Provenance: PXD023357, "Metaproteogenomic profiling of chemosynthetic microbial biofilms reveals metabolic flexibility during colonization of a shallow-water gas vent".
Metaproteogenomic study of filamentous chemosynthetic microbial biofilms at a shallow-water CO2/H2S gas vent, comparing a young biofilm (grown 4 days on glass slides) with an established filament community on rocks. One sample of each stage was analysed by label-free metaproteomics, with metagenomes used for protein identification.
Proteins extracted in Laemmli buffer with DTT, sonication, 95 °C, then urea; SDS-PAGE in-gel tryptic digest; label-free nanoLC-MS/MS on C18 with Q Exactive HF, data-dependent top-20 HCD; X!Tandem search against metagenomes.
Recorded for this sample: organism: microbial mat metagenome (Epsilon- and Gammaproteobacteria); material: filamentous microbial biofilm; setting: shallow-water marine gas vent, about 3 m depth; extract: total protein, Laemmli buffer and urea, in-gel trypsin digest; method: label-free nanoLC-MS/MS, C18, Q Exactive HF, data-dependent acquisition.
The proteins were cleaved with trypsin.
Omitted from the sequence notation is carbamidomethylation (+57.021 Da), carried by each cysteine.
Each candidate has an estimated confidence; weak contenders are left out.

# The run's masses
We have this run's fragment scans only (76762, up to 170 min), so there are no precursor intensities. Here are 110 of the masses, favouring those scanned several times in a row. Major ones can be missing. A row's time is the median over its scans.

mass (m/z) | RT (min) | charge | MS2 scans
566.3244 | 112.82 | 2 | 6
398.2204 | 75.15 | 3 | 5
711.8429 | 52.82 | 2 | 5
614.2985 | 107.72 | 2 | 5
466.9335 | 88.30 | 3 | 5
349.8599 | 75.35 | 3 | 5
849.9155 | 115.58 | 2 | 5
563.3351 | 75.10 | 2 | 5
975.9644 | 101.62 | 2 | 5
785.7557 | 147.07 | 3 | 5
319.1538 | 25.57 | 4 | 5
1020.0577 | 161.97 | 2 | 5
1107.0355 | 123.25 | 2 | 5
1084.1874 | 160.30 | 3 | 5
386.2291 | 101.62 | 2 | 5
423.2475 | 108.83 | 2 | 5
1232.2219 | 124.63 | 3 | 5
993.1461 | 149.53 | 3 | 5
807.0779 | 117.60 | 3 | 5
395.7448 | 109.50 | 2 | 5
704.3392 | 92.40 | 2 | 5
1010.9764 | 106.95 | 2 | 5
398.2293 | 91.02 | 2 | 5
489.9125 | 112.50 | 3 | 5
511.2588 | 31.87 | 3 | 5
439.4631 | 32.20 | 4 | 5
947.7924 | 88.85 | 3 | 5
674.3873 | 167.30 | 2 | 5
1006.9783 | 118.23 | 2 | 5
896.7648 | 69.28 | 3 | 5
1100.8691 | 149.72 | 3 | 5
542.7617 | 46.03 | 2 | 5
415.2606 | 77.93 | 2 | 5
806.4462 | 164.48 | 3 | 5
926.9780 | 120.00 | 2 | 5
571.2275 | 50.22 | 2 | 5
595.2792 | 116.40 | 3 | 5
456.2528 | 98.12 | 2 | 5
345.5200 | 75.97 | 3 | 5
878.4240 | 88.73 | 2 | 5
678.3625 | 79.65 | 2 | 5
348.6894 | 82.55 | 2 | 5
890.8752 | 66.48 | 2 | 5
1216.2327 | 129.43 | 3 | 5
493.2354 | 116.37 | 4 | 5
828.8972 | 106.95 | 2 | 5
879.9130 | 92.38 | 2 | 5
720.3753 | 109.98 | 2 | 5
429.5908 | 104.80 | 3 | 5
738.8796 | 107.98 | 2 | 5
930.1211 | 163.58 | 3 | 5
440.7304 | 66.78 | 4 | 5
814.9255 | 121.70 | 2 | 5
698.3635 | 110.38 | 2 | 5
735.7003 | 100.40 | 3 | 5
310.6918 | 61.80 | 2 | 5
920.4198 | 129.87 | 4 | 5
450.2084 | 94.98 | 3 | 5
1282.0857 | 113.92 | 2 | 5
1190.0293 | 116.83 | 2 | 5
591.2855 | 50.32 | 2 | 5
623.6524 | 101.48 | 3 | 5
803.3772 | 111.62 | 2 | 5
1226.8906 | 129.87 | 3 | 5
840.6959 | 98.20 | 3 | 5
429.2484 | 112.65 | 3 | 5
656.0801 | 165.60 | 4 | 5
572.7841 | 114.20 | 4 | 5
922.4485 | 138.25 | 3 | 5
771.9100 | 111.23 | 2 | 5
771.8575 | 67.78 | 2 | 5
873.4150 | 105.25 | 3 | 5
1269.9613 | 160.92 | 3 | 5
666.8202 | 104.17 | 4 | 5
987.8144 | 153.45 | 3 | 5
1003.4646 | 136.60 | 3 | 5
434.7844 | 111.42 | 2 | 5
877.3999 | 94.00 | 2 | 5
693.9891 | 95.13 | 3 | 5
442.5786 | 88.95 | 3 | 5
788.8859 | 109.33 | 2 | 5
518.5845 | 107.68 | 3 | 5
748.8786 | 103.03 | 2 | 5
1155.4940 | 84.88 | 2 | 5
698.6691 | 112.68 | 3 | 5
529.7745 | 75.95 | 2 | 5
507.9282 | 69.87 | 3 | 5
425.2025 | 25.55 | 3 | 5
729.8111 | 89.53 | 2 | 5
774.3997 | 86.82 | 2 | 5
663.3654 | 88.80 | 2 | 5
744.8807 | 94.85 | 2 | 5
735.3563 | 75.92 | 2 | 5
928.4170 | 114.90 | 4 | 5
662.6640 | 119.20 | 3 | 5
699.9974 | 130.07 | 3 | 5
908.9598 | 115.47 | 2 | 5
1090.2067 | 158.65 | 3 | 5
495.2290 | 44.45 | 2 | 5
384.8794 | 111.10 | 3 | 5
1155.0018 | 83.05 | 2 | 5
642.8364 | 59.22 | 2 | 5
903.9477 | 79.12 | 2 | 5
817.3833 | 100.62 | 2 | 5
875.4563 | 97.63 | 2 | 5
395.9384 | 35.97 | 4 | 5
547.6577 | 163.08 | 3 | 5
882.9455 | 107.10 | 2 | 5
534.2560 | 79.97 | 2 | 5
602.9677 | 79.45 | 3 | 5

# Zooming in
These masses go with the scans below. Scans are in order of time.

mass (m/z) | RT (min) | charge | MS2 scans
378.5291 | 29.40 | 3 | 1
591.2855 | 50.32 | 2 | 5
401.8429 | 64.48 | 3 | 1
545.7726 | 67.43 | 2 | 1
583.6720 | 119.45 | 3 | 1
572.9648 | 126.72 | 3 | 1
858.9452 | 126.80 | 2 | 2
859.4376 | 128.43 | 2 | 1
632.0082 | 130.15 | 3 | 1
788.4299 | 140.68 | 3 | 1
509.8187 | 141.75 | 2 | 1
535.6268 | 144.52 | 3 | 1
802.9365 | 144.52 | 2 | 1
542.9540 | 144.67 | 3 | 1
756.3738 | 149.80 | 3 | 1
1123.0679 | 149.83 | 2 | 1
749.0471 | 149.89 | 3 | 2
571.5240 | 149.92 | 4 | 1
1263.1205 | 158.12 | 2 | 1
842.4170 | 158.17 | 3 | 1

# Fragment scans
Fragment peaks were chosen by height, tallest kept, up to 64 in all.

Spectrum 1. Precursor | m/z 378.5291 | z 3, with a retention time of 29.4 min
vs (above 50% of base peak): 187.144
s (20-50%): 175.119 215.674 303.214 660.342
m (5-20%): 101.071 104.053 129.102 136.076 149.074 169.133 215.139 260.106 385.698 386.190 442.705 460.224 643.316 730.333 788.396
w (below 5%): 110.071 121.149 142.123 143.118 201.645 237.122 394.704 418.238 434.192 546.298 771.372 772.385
Matched peaks: y1 = 175.12; y2 = 303.21; y3 = 418.24; y4 = 546.30; y5 = 660.34; y6 = 788.40; y6++ = 394.70; y7++ = 460.22; b2 = 215.14; y5-NH3 = 643.32; y6-NH3 = 771.37; y6-H2O++ = 385.70; y6-NH3++ = 386.19; a2 = 187.14; MQ internal = 260.11; Q immonium = 101.07; M immonium = 104.05
Likeliest peptide: TIMQNQDKR, probability 99%

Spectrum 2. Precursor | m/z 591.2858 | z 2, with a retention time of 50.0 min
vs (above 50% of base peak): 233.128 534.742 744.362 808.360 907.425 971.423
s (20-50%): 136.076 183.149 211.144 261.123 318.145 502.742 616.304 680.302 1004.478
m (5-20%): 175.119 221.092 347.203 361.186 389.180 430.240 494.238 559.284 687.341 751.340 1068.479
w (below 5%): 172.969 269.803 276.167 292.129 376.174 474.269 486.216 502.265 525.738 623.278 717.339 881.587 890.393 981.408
Matched peaks: y1 = 175.12; y2 = 276.17; y3 = 347.20; y4 = 494.24; y5 = 623.28; y6 = 680.30; y7 = 751.34; y7++ = 376.17; y8 = 808.36; y9 = 971.42; y9++ = 486.22; y10 = 1068.48; y10++ = 534.74; b2 = 211.14; b5 = 502.27; b6 = 559.28; y4-CH4SO = 430.24; y6-CH4SO = 616.30; y7-CH4SO = 687.34; y8-CH4SO = 744.36; y9-CH4SO = 907.43; y10-CH4SO = 1004.48; y10-CH4SO++ = 502.74; y10-H2O++ = 525.74; a2 = 183.15; a5 = 474.27; YG internal = 221.09; PY-CO internal = 233.13; PY internal = 261.12; YGA internal = 292.13; PYG internal = 318.15; PYGA internal = 389.18; Y immonium = 136.08
Likeliest peptide: IPYGAGEM(ox)ATR, probability 99%

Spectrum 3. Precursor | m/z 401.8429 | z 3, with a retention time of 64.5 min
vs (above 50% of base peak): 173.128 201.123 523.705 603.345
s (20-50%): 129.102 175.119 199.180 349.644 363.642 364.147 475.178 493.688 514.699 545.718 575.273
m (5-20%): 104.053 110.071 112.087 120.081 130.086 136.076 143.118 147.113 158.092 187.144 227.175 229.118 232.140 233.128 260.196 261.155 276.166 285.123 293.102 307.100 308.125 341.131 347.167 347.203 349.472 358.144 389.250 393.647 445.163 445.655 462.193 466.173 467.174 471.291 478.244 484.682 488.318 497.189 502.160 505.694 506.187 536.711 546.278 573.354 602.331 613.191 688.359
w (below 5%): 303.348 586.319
Matched peaks: y1 = 175.12; y2 = 276.17; y3 = 347.20; y4 = 478.24; y9++ = 497.19; y10++ = 545.72; y10+++ = 364.15; y1-NH3 = 158.09; y10-H2O++ = 536.71; M immonium = 104.05; R-NH3 immonium = 112.09; Y immonium = 136.08
Likeliest peptide: IPYGAGEMATR with a calcium ion in place of two protons (+37.947 Da); the site is not settled, probability 40%; else something unlisted, probability 60%

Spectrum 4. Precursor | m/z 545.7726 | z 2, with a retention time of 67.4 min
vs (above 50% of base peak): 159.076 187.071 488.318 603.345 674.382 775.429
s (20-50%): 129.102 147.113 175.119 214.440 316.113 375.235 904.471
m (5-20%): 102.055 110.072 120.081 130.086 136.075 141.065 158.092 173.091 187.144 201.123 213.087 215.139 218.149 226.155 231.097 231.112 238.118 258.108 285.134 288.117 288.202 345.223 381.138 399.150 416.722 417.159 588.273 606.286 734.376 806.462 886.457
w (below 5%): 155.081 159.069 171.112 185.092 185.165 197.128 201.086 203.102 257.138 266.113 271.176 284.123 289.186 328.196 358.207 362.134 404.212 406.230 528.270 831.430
Matched peaks: y1 = 175.12; y2 = 288.20; y3 = 375.24; y4 = 488.32; y5 = 603.35; y6 = 674.38; y7 = 775.43; y8 = 904.47; b2 = 187.07; b3 = 316.11; b4 = 417.16; y1-NH3 = 158.09; y2-NH3 = 271.18; y3-NH3 = 358.21; y8-H2O = 886.46; b4-H2O = 399.15; a2 = 159.08; a3 = 288.12; TA-H2O internal = 155.08; TA internal = 173.09; AE internal = 201.09; IS internal = 201.12; ET-CO internal = 203.10; ET-H2O internal = 213.09; ET internal = 231.10; E immonium = 102.06
Likeliest peptide: DAETADISLR, probability 99%

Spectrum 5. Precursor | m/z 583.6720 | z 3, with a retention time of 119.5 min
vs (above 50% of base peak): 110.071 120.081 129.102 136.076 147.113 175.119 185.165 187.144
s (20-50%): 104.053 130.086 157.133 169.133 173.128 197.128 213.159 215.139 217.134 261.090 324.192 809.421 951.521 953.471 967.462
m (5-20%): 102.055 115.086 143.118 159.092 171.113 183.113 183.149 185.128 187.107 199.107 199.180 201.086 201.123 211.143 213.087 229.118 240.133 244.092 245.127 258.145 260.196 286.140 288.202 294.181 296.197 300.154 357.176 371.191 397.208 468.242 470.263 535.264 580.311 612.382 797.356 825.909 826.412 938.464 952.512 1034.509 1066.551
Matched peaks: no ion series assigned
Likeliest peptide: no confident match

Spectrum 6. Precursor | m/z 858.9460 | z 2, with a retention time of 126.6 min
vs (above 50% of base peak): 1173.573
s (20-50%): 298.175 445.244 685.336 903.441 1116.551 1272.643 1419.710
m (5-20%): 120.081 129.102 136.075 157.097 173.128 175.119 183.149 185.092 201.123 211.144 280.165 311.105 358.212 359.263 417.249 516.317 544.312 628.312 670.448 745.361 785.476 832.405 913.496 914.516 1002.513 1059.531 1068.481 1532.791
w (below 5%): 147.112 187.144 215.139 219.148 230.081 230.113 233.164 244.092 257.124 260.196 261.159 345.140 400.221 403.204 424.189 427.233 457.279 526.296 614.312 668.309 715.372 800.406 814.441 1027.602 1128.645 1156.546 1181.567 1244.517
Matched peaks: y1 = 175.12; y3 = 403.20; y5 = 628.31; y6 = 685.34; y7 = 832.41; y8 = 903.44; y9 = 1002.51; y10 = 1059.53; y11 = 1116.55; y12 = 1173.57; y13 = 1272.64; y14 = 1419.71; y15 = 1532.79; b2 = 185.09; b3 = 298.18; b4 = 445.24; b5 = 544.31; b8 = 715.37; b9 = 814.44; y6-NH3 = 668.31; y12-NH3 = 1156.55; b3-H2O = 280.17; b4-H2O = 427.23; b5-H2O = 526.30; a2 = 157.10; a4 = 417.25; a5 = 516.32; PI-CO internal = 183.15; PI internal = 211.14; IF-CO internal = 233.16; IF internal = 261.16; PIF internal = 358.21; PIFV internal = 457.28; F immonium = 120.08
Likeliest peptide: SPIFVGGGVAFGPQNNR, probability 99%

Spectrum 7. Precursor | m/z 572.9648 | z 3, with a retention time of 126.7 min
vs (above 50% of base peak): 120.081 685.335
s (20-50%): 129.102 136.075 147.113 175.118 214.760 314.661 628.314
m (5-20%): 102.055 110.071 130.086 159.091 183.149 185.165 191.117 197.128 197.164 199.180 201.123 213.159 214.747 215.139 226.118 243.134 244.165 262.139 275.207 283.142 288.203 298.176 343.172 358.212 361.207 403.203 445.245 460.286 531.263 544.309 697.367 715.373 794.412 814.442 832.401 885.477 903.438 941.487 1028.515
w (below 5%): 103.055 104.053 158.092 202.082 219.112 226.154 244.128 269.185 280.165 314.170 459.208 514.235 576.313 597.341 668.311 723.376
Same neutral mass as scan 6, at another charge and at about the same time. Recurring here: scan 6's b8, b9, y1, y3, y5, y6, y7 and y8.
Matched peaks: y1 = 175.12; y3 = 403.20; y4 = 531.26; y5 = 628.31; y5++ = 314.66; y6 = 685.34; y6++ = 343.17; y7 = 832.40; y8 = 903.44; b3 = 298.18; b4 = 445.25; b5 = 544.31; b8 = 715.37; b9 = 814.44; b10 = 885.48; y1-NH3 = 158.09; y4-NH3 = 514.24; y6-NH3 = 668.31; b3-H2O = 280.17; b8-H2O = 697.37; AF-CO internal = 191.12; AF internal = 219.11; PQ internal = 226.12; PIF internal = 358.21; F immonium = 120.08
Likeliest peptide: SPIFVGGGVAFGPQNNR, probability 99%

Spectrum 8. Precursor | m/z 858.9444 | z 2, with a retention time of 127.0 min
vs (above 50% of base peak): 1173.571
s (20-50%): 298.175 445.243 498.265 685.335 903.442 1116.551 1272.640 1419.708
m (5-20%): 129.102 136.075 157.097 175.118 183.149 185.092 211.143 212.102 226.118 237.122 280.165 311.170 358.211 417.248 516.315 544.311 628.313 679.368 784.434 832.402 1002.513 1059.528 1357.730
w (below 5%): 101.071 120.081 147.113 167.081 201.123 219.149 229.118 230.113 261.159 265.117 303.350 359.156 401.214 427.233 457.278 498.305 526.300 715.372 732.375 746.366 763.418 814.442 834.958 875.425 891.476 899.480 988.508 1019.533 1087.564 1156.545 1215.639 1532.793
The same neutral mass as scan 7, in a different charge state and at about the same time. Shared peaks include scan 7's b5, b8, b9, y1, y5, y6, y7 and y8.
Matched peaks: y1 = 175.12; y5 = 628.31; y6 = 685.34; y7 = 832.40; y8 = 903.44; y9 = 1002.51; y10 = 1059.53; y11 = 1116.55; y12 = 1173.57; y13 = 1272.64; y14 = 1419.71; y15 = 1532.79; b2 = 185.09; b3 = 298.18; b4 = 445.24; b5 = 544.31; b8 = 715.37; b9 = 814.44; y12-NH3 = 1156.55; b2-H2O = 167.08; b3-H2O = 280.17; b4-H2O = 427.23; b5-H2O = 526.30; a2 = 157.10; a4 = 417.25; a5 = 516.32; PI-CO internal = 183.15; PI internal = 211.14; PQ internal = 226.12; IF internal = 261.16; PIF internal = 358.21; PIFV internal = 457.28; Q immonium = 101.07; F immonium = 120.08
Likeliest peptide: SPIFVGGGVAFGPQNNR, probability 99%

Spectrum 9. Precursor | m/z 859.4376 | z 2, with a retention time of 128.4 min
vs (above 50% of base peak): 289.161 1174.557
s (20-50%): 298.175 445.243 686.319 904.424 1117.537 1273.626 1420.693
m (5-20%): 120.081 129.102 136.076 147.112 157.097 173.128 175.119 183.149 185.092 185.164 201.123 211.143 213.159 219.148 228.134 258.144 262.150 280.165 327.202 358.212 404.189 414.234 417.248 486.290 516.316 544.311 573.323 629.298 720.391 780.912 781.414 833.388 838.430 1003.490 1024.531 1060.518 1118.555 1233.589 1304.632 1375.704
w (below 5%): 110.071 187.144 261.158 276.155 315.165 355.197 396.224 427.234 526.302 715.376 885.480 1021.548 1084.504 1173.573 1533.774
Against scan 6, this peptide measures about 0.98 Da heavier. Recurring here: that scan's b2, b3, b4, b5, b8 and y1. Shifted by that mass: scan 6's y3 to 404.19, y5 to 629.30, y6 to 686.32, y7 to 833.39, y8 to 904.42.
Matched peaks: y1 = 175.12; y2 = 289.16; y3 = 404.19; y5 = 629.30; y6 = 686.32; y7 = 833.39; y8 = 904.42; y9 = 1003.49; y10 = 1060.52; y11 = 1117.54; y12 = 1174.56; y13 = 1273.63; y14 = 1420.69; y15 = 1533.77; b2 = 185.09; b3 = 298.18; b4 = 445.24; b5 = 544.31; b8 = 715.38; b10 = 885.48; b3-H2O = 280.17; b4-H2O = 427.23; b5-H2O = 526.30; a2 = 157.10; a4 = 417.25; a5 = 516.32; PI-CO internal = 183.15; PI internal = 211.14; GVA internal = 228.13; IF internal = 261.16; PIF internal = 358.21; F immonium = 120.08
Likeliest peptide: SPIFVGGGVAFGPQN(deam)NR, probability 98%

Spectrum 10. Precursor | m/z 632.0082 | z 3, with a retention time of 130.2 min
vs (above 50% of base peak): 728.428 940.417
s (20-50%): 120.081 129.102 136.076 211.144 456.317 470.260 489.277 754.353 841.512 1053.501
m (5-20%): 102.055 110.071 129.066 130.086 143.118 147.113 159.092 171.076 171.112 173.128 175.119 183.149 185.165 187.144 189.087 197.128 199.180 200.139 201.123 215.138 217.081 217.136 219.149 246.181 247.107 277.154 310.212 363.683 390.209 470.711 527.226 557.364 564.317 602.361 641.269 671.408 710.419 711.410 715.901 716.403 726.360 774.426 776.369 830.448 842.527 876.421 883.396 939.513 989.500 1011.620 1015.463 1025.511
Matched peaks: y1 = 147.11; y2 = 246.18; y4 = 456.32; y5 = 557.36; y6 = 671.41; y7 = 728.43; y8 = 841.51; y10 = 1011.62; b4 = 527.23; b5 = 641.27; b6 = 754.35; b7 = 883.40; b8 = 940.42; b8++ = 470.71; b9 = 1053.50; y1-H2O = 129.10; y1-NH3 = 130.09; y7-H2O = 710.42; b2-CH4SO = 197.13; b8-CH4SO = 876.42; b9-CH4SO = 989.50; a6 = 726.36; a9 = 1025.51; GL-CO internal = 143.12; GL internal = 171.11; PL-CO internal = 183.15; PL internal = 211.14; PLV internal = 310.21; E immonium = 102.06; H immonium = 110.07
Likeliest peptide: M(ox)IHENIEGLIGNTPLVK, probability 99%

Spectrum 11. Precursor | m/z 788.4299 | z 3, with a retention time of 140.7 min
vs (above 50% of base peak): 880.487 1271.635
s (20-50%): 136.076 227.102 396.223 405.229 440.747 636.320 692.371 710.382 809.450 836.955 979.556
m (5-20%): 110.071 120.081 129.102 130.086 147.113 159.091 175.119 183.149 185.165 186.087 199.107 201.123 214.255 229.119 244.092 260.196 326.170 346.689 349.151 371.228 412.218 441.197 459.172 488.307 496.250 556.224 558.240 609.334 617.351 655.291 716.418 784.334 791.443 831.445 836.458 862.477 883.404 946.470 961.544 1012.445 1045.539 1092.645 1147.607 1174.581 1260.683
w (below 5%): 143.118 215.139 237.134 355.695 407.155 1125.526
Matched peaks: y1 = 147.11; y2 = 260.20; y4 = 488.31; y5 = 617.35; y6 = 716.42; y7 = 831.45; y8 = 946.47; y9 = 1045.54; y10 = 1174.58; y11 = 1271.64; y11++ = 636.32; b2 = 237.13; b5 = 496.25; b6 = 609.33; b7 = 710.38; b7++ = 355.70; b8 = 809.45; b8++ = 405.23; b9 = 880.49; b9++ = 440.75; b10 = 979.56; b11 = 1092.65; y1-H2O = 129.10; y1-NH3 = 130.09; y3-H2O = 371.23; b7-H2O = 692.37; b7-H2O++ = 346.69; b8-H2O = 791.44; b8-H2O++ = 396.22; b9-H2O = 862.48; b10-H2O = 961.54; PE-CO internal = 199.11; TV internal = 201.12; IT internal = 215.14; PE internal = 227.10; EV internal = 229.12; PEV internal = 326.17; PEVD internal = 441.20; EVDD internal = 459.17; PEVDD internal = 556.22; PEVDDV internal = 655.29; H immonium = 110.07
Likeliest peptide: VHTSAITVAVIPEVDDVEVELK, probability 99%

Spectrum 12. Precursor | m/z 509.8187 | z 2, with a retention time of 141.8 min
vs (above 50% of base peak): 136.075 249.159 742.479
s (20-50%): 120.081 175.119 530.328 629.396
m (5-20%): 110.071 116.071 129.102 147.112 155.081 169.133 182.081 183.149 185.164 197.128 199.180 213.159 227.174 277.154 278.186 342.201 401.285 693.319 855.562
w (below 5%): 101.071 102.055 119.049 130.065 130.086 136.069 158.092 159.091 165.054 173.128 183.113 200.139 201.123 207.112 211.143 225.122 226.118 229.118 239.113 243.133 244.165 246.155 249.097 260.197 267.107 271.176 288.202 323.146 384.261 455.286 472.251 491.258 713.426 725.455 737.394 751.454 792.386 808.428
Matched peaks: y1 = 175.12; y2 = 288.20; y3 = 401.29; y4 = 530.33; y5 = 629.40; y6 = 742.48; y7 = 855.56; b2 = 277.15; y1-NH3 = 158.09; y2-NH3 = 271.18; y3-NH3 = 384.26; y6-NH3 = 725.46; b6-H2O = 713.43; a2 = 249.16; LV-CO internal = 185.16; IL-CO internal = 199.18; VE-CO internal = 201.12; LV internal = 213.16; EL-H2O internal = 225.12; IL internal = 227.17; VE internal = 229.12; EL internal = 243.13; LVE internal = 342.20; ILVE internal = 455.29; E immonium = 102.06; Y immonium = 136.08
Likeliest peptide: YILVELLR, probability 99%

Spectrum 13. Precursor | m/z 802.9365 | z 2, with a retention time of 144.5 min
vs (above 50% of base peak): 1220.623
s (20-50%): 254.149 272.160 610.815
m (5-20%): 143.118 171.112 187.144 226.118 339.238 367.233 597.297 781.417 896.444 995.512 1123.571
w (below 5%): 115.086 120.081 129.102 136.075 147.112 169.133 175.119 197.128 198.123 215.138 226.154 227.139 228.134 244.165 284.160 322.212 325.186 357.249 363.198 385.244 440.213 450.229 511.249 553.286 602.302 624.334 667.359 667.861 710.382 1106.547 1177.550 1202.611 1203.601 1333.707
Matched peaks: y1 = 175.12; y3 = 363.20; y4 = 450.23; y5 = 597.30; y6 = 710.38; y7 = 781.42; y8 = 896.44; y9 = 995.51; y10 = 1123.57; y11 = 1220.62; y11++ = 610.82; y12 = 1333.71; y12++ = 667.36; b2 = 171.11; b3 = 272.16; b4 = 385.24; y8-NH3++ = 440.21; y10-NH3 = 1106.55; y10-H2O++ = 553.29; y11-H2O = 1202.61; y11-NH3 = 1203.60; y11-NH3++ = 602.30; b3-H2O = 254.15; b4-H2O = 367.23; a2 = 143.12; a3 = 244.17; a4 = 357.25; LT-CO internal = 187.14; LT-H2O internal = 197.13; PQ-CO internal = 198.12; LT internal = 215.14; PQ internal = 226.12; QV internal = 228.13; PQV internal = 325.19; PQVDA internal = 511.25; PQVDAI internal = 624.33; F immonium = 120.08; y12++ iso1 = 667.86
Likeliest peptide: GLTIPQVDAIFSSTR, probability 99%

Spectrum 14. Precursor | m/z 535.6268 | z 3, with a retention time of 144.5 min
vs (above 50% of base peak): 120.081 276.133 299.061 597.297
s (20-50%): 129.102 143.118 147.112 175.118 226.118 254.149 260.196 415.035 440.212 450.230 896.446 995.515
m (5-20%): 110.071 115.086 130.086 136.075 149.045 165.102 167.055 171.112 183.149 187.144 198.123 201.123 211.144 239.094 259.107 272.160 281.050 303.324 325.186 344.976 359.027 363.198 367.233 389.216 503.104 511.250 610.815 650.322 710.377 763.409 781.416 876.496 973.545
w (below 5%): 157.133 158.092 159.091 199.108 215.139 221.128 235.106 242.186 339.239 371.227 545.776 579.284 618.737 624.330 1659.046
The same neutral mass as scan 13, in a different charge state and at about the same time. Recurring here: that scan's y3, y4, y5, y6, y7, y8, y9 and y11++.
Matched peaks: y1 = 175.12; y3 = 363.20; y4 = 450.23; y5 = 597.30; y6 = 710.38; y7 = 781.42; y8 = 896.45; y9 = 995.52; y11++ = 610.82; b2 = 171.11; b3 = 272.16; y1-NH3 = 158.09; y5-H2O = 579.28; y7-H2O = 763.41; y8-NH3++ = 440.21; b3-H2O = 254.15; b4-H2O = 367.23; a2 = 143.12; IP-CO internal = 183.15; LT-CO internal = 187.14; PQ-CO internal = 198.12; IP internal = 211.14; LT internal = 215.14; PQ internal = 226.12; FS internal = 235.11; PQV internal = 325.19; PQVDA internal = 511.25; PQVDAI internal = 624.33; F immonium = 120.08
Likeliest peptide: GLTIPQVDAIFSSTR, probability 99%

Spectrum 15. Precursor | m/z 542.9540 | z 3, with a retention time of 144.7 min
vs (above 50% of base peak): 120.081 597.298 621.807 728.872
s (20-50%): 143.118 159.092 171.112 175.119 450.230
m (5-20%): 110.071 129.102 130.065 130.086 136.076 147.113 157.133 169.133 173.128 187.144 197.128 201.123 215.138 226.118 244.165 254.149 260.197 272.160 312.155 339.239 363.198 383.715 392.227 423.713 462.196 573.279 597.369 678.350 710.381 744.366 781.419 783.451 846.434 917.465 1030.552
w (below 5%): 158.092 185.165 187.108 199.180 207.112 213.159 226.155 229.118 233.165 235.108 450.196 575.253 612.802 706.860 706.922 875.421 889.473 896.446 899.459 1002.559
Relative to scan 14, the neutral mass is about 21.98 Da heavier. Recurring here: scan 14's b2, b3, y1, y3, y4, y5, y6 and y7. Moved by the same mass, divided by the ion's charge: scan 14's y11++ to 621.81.
Matched peaks: y1 = 175.12; y3 = 363.20; y4 = 450.23; y5 = 597.30; y6 = 710.38; y7 = 781.42; y10++ = 573.28; y11++ = 621.81; y12++ = 678.35; y13++ = 728.87; b2 = 171.11; b3 = 272.16; b8 = 846.43; b9 = 917.47; b10 = 1030.55; y1-NH3 = 158.09; y11-H2O++ = 612.80; b3-H2O = 254.15; b9-H2O = 899.46; a2 = 143.12; a3 = 244.17; a9 = 889.47; a10 = 1002.56; LT-CO internal = 187.14; LT-H2O internal = 197.13; FS-CO internal = 207.11; LT internal = 215.14; PQ internal = 226.12; FS internal = 235.11; PQVD(na) internal = 462.20; F immonium = 120.08
Likeliest peptide: GLTIPQVDAIFSSTR, carrying a sodium ion in place of a proton (+21.982 Da) at an undetermined site, probability 90%

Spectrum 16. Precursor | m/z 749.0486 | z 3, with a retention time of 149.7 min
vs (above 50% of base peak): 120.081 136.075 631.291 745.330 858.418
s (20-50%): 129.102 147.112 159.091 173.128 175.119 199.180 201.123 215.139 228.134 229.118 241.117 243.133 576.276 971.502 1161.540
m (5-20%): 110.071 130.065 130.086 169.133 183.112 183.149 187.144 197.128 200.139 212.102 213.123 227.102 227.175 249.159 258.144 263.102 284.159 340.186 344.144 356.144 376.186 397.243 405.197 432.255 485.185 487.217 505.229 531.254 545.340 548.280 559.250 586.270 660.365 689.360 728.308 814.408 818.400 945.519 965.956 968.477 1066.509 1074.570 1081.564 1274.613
Matched peaks: y1 = 147.11; y3 = 405.20; y5 = 631.29; y6 = 745.33; y7 = 858.42; y8 = 971.50; b6 = 576.28; b7 = 689.36; b8 = 818.40; b11 = 1161.54; b12 = 1274.61; y1-H2O = 129.10; y1-NH3 = 130.09; y2-H2O = 258.14; y6-NH3 = 728.31; b6-NH3 = 559.25; a6 = 548.28; IDD internal = 344.14; PEE internal = 356.14; PEEE internal = 485.19; F immonium = 120.08
Likeliest peptide: FGGSNIIEIDDLIINPEEEK, probability 99%

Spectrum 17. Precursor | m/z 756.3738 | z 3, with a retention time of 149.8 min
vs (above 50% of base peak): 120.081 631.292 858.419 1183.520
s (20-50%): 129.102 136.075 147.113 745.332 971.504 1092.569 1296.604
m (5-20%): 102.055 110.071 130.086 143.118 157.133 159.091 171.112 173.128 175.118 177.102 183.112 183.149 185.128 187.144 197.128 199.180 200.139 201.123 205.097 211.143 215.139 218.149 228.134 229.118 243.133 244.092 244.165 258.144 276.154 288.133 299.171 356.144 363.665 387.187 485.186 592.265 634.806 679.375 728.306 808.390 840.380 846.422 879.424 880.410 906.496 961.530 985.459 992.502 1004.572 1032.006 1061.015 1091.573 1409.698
Matched peaks: y1 = 147.11; y2 = 276.15; y5 = 631.29; y6 = 745.33; y7 = 858.42; y8 = 971.50; y14++ = 846.42; y18++ = 1032.01; b2 = 205.10; b11 = 1183.52; b12 = 1296.60; b13 = 1409.70; y1-H2O = 129.10; y1-NH3 = 130.09; y2-H2O = 258.14; y3-H2O = 387.19; y6-NH3 = 728.31; a2 = 177.10; NI-CO internal = 200.14; DL-CO internal = 201.12; IE-CO internal = 215.14; NI internal = 228.13; DL internal = 229.12; IE internal = 243.13; PEE internal = 356.14; PEEE internal = 485.19; E immonium = 102.06; F immonium = 120.08
Likeliest peptide: FGGSNIIEIDDLIINPEEEK with a sodium ion in place of a proton (+21.982 Da) (unlocalised), probability 40%; else something unlisted, probability 60%

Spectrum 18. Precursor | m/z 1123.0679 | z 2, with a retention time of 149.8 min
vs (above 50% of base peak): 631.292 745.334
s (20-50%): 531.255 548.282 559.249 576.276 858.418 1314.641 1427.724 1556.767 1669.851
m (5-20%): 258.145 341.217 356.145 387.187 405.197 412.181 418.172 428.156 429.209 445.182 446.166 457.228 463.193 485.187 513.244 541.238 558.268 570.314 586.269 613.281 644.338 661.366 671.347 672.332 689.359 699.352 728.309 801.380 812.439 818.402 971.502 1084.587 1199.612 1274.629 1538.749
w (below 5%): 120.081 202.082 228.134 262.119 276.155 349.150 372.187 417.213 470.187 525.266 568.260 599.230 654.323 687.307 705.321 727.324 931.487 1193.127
The same neutral mass as scan 16, in a different charge state and at about the same time. The peaks in common include that scan's b7, b8, b12, y3, y5, y6, y7 and y8.
Matched peaks: y2 = 276.16; y3 = 405.20; y5 = 631.29; y6 = 745.33; y7 = 858.42; y8 = 971.50; y9 = 1084.59; y10 = 1199.61; y11 = 1314.64; y12 = 1427.72; y13 = 1556.77; y14 = 1669.85; b3 = 262.12; b4 = 349.15; b5 = 463.19; b6 = 576.28; b7 = 689.36; b8 = 818.40; b9 = 931.49; b12 = 1274.63; y2-H2O = 258.15; y3-H2O = 387.19; y5-H2O = 613.28; y6-H2O = 727.32; y6-NH3 = 728.31; y13-H2O = 1538.75; b5-H2O = 445.18; b5-NH3 = 446.17; b6-H2O = 558.27; b6-NH3 = 559.25; b7-H2O = 671.35; b7-NH3 = 672.33; b8-NH3 = 801.38; a6 = 548.28; a7 = 661.37; SN internal = 202.08; NI internal = 228.13; NII internal = 341.22; PEE internal = 356.15; GSNI internal = 372.19; IDDL internal = 457.23; NPEE internal = 470.19; PEEE internal = 485.19; F immonium = 120.08
Likeliest peptide: FGGSNIIEIDDLIINPEEEK, probability 99%

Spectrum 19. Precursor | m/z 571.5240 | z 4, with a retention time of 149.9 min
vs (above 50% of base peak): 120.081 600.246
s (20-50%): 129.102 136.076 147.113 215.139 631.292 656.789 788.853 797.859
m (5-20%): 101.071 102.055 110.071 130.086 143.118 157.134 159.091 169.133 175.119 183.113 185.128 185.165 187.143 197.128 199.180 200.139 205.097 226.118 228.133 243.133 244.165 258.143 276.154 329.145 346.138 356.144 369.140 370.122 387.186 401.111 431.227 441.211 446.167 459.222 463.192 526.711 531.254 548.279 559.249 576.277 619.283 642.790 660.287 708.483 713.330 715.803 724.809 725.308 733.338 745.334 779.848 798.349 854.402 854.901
Against scan 16, the neutral mass is about 37.94 Da heavier. Shared peaks include that scan's b6, y1, y5 and y6.
Matched peaks: y1 = 147.11; y2 = 276.15; y5 = 631.29; y6 = 745.33; y10++ = 619.28; y12++ = 733.34; y13++ = 797.86; y14++ = 854.40; b2 = 205.10; b5 = 463.19; b6 = 576.28; y1-H2O = 129.10; y1-NH3 = 130.09; y2-H2O = 258.14; y3-H2O = 387.19; y13-H2O++ = 788.85; b5-NH3 = 446.17; b6-NH3 = 559.25; a6 = 548.28; PEE internal = 356.14; E immonium = 102.06; F immonium = 120.08
Likeliest peptide: FGGSNIIEIDDLIINPEEEK, carrying a calcium ion in place of two protons (+37.947 Da) at an undetermined site, probability 90%

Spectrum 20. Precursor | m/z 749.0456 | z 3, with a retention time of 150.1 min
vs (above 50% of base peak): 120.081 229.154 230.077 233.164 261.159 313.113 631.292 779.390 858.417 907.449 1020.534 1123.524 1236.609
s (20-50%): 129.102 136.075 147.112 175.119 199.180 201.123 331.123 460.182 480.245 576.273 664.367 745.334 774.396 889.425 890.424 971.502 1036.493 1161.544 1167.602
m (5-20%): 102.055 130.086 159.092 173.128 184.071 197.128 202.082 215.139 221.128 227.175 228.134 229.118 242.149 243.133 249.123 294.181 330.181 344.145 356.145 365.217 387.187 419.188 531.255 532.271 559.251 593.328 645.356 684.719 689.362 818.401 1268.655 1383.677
The same neutral mass as scan 18, in a different charge state and at about the same time. Shared peaks include that scan's b6, b7, b8, y5, y6, y7 and y8.
Matched peaks: y1 = 147.11; y5 = 631.29; y6 = 745.33; y7 = 858.42; y8 = 971.50; b6 = 576.27; b7 = 689.36; b8 = 818.40; b11 = 1161.54; y1-H2O = 129.10; y1-NH3 = 130.09; y3-H2O = 387.19; b6-NH3 = 559.25; GGS-H2O internal = 184.07; GGS internal = 202.08; IDD internal = 344.15; PEE internal = 356.15; E immonium = 102.06; F immonium = 120.08
Likeliest peptide: FGGSNIIEIDDLIINPEEEK, probability 90%

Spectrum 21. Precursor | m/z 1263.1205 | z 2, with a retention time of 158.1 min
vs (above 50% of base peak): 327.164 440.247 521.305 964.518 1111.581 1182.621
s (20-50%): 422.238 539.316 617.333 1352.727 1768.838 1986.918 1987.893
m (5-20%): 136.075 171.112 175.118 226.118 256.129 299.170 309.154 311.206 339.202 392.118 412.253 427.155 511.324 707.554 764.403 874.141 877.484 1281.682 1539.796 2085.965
Matched peaks: y1 = 175.12; y5 = 617.33; y6 = 764.40; y7 = 877.48; y8 = 964.52; y9 = 1111.58; y10 = 1182.62; y11 = 1281.68; y12 = 1352.73; y16 = 1768.84; y18 = 1986.92; y19 = 2085.97; b3 = 256.13; b4 = 327.16; b5 = 440.25; b6 = 539.32; b4-H2O = 309.15; b5-H2O = 422.24; b6-H2O = 521.31; a2 = 171.11; a4 = 299.17; a5 = 412.25; a6 = 511.32; PGA internal = 226.12; PGAL internal = 339.20
Likeliest peptide: TPGALVSMDN(deam)GEAVAFSIFNLQSR, probability 70%; else something unlisted, probability 30%

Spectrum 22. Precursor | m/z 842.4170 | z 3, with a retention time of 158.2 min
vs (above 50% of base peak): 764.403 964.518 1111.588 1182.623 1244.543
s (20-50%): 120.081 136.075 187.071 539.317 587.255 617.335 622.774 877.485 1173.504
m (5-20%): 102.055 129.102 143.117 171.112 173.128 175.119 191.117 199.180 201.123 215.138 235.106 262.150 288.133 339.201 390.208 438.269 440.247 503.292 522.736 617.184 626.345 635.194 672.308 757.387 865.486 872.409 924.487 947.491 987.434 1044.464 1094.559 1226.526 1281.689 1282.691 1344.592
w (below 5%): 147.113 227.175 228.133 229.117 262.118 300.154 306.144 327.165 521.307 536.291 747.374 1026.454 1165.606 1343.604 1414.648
Matched peaks: y1 = 175.12; y2 = 262.15; y3 = 390.21; y4 = 503.29; y5 = 617.34; y6 = 764.40; y7 = 877.49; y8 = 964.52; y9 = 1111.59; y10 = 1182.62; y11 = 1281.69; b4 = 327.17; b5 = 440.25; b6 = 539.32; b7 = 626.35; b8 = 757.39; b9 = 872.41; b10 = 987.43; b11 = 1044.46; b12 = 1173.50; b13 = 1244.54; b14 = 1343.60; b15 = 1414.65; y6-NH3 = 747.37; y8-NH3 = 947.49; y9-NH3 = 1094.56; y10-NH3 = 1165.61; b6-H2O = 521.31; b11-H2O = 1026.45; b13-H2O = 1226.53; a2 = 171.11; a3 = 228.13; SI-CO internal = 173.13; GE internal = 187.07; SI internal = 201.12; FS internal = 235.11; FN internal = 262.12; AFS-H2O internal = 288.13; EAV internal = 300.15; AFS internal = 306.14; PGAL internal = 339.20; PGALV internal = 438.27; E immonium = 102.06; F immonium = 120.08; y11 iso1 = 1282.69
Likeliest peptide: TPGALVSMDN(deam)GEAVAFSIFNLQSR, probability 95%

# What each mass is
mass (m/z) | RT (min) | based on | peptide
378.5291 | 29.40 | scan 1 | TIMQNQDKR
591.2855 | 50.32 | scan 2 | IPYGAGEM(ox)ATR
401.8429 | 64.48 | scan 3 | IPYGAGEMATR + a calcium ion in place of two protons (+37.947 Da) (site open) (only a guess)
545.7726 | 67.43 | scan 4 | DAETADISLR
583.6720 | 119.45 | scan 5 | unknown
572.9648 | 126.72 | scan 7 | SPIFVGGGVAFGPQNNR
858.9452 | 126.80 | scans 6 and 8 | SPIFVGGGVAFGPQNNR
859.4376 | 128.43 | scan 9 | SPIFVGGGVAFGPQN(deam)NR
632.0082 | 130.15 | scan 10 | M(ox)IHENIEGLIGNTPLVK
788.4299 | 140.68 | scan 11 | VHTSAITVAVIPEVDDVEVELK
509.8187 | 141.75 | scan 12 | YILVELLR
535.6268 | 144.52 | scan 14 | GLTIPQVDAIFSSTR
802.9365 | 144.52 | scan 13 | GLTIPQVDAIFSSTR
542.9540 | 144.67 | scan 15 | GLTIPQVDAIFSSTR with a sodium ion in place of a proton (+21.982 Da) (unlocalised)
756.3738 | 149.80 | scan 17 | FGGSNIIEIDDLIINPEEEK and a sodium ion in place of a proton (+21.982 Da), position not fixed by the fragments (only a guess)
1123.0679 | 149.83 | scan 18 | FGGSNIIEIDDLIINPEEEK
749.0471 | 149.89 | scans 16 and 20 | FGGSNIIEIDDLIINPEEEK
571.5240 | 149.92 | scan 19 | FGGSNIIEIDDLIINPEEEK + a calcium ion in place of two protons (+37.947 Da) (site open)
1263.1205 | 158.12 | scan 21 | TPGALVSMDN(deam)GEAVAFSIFNLQSR (uncertain)
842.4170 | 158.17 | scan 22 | TPGALVSMDN(deam)GEAVAFSIFNLQSR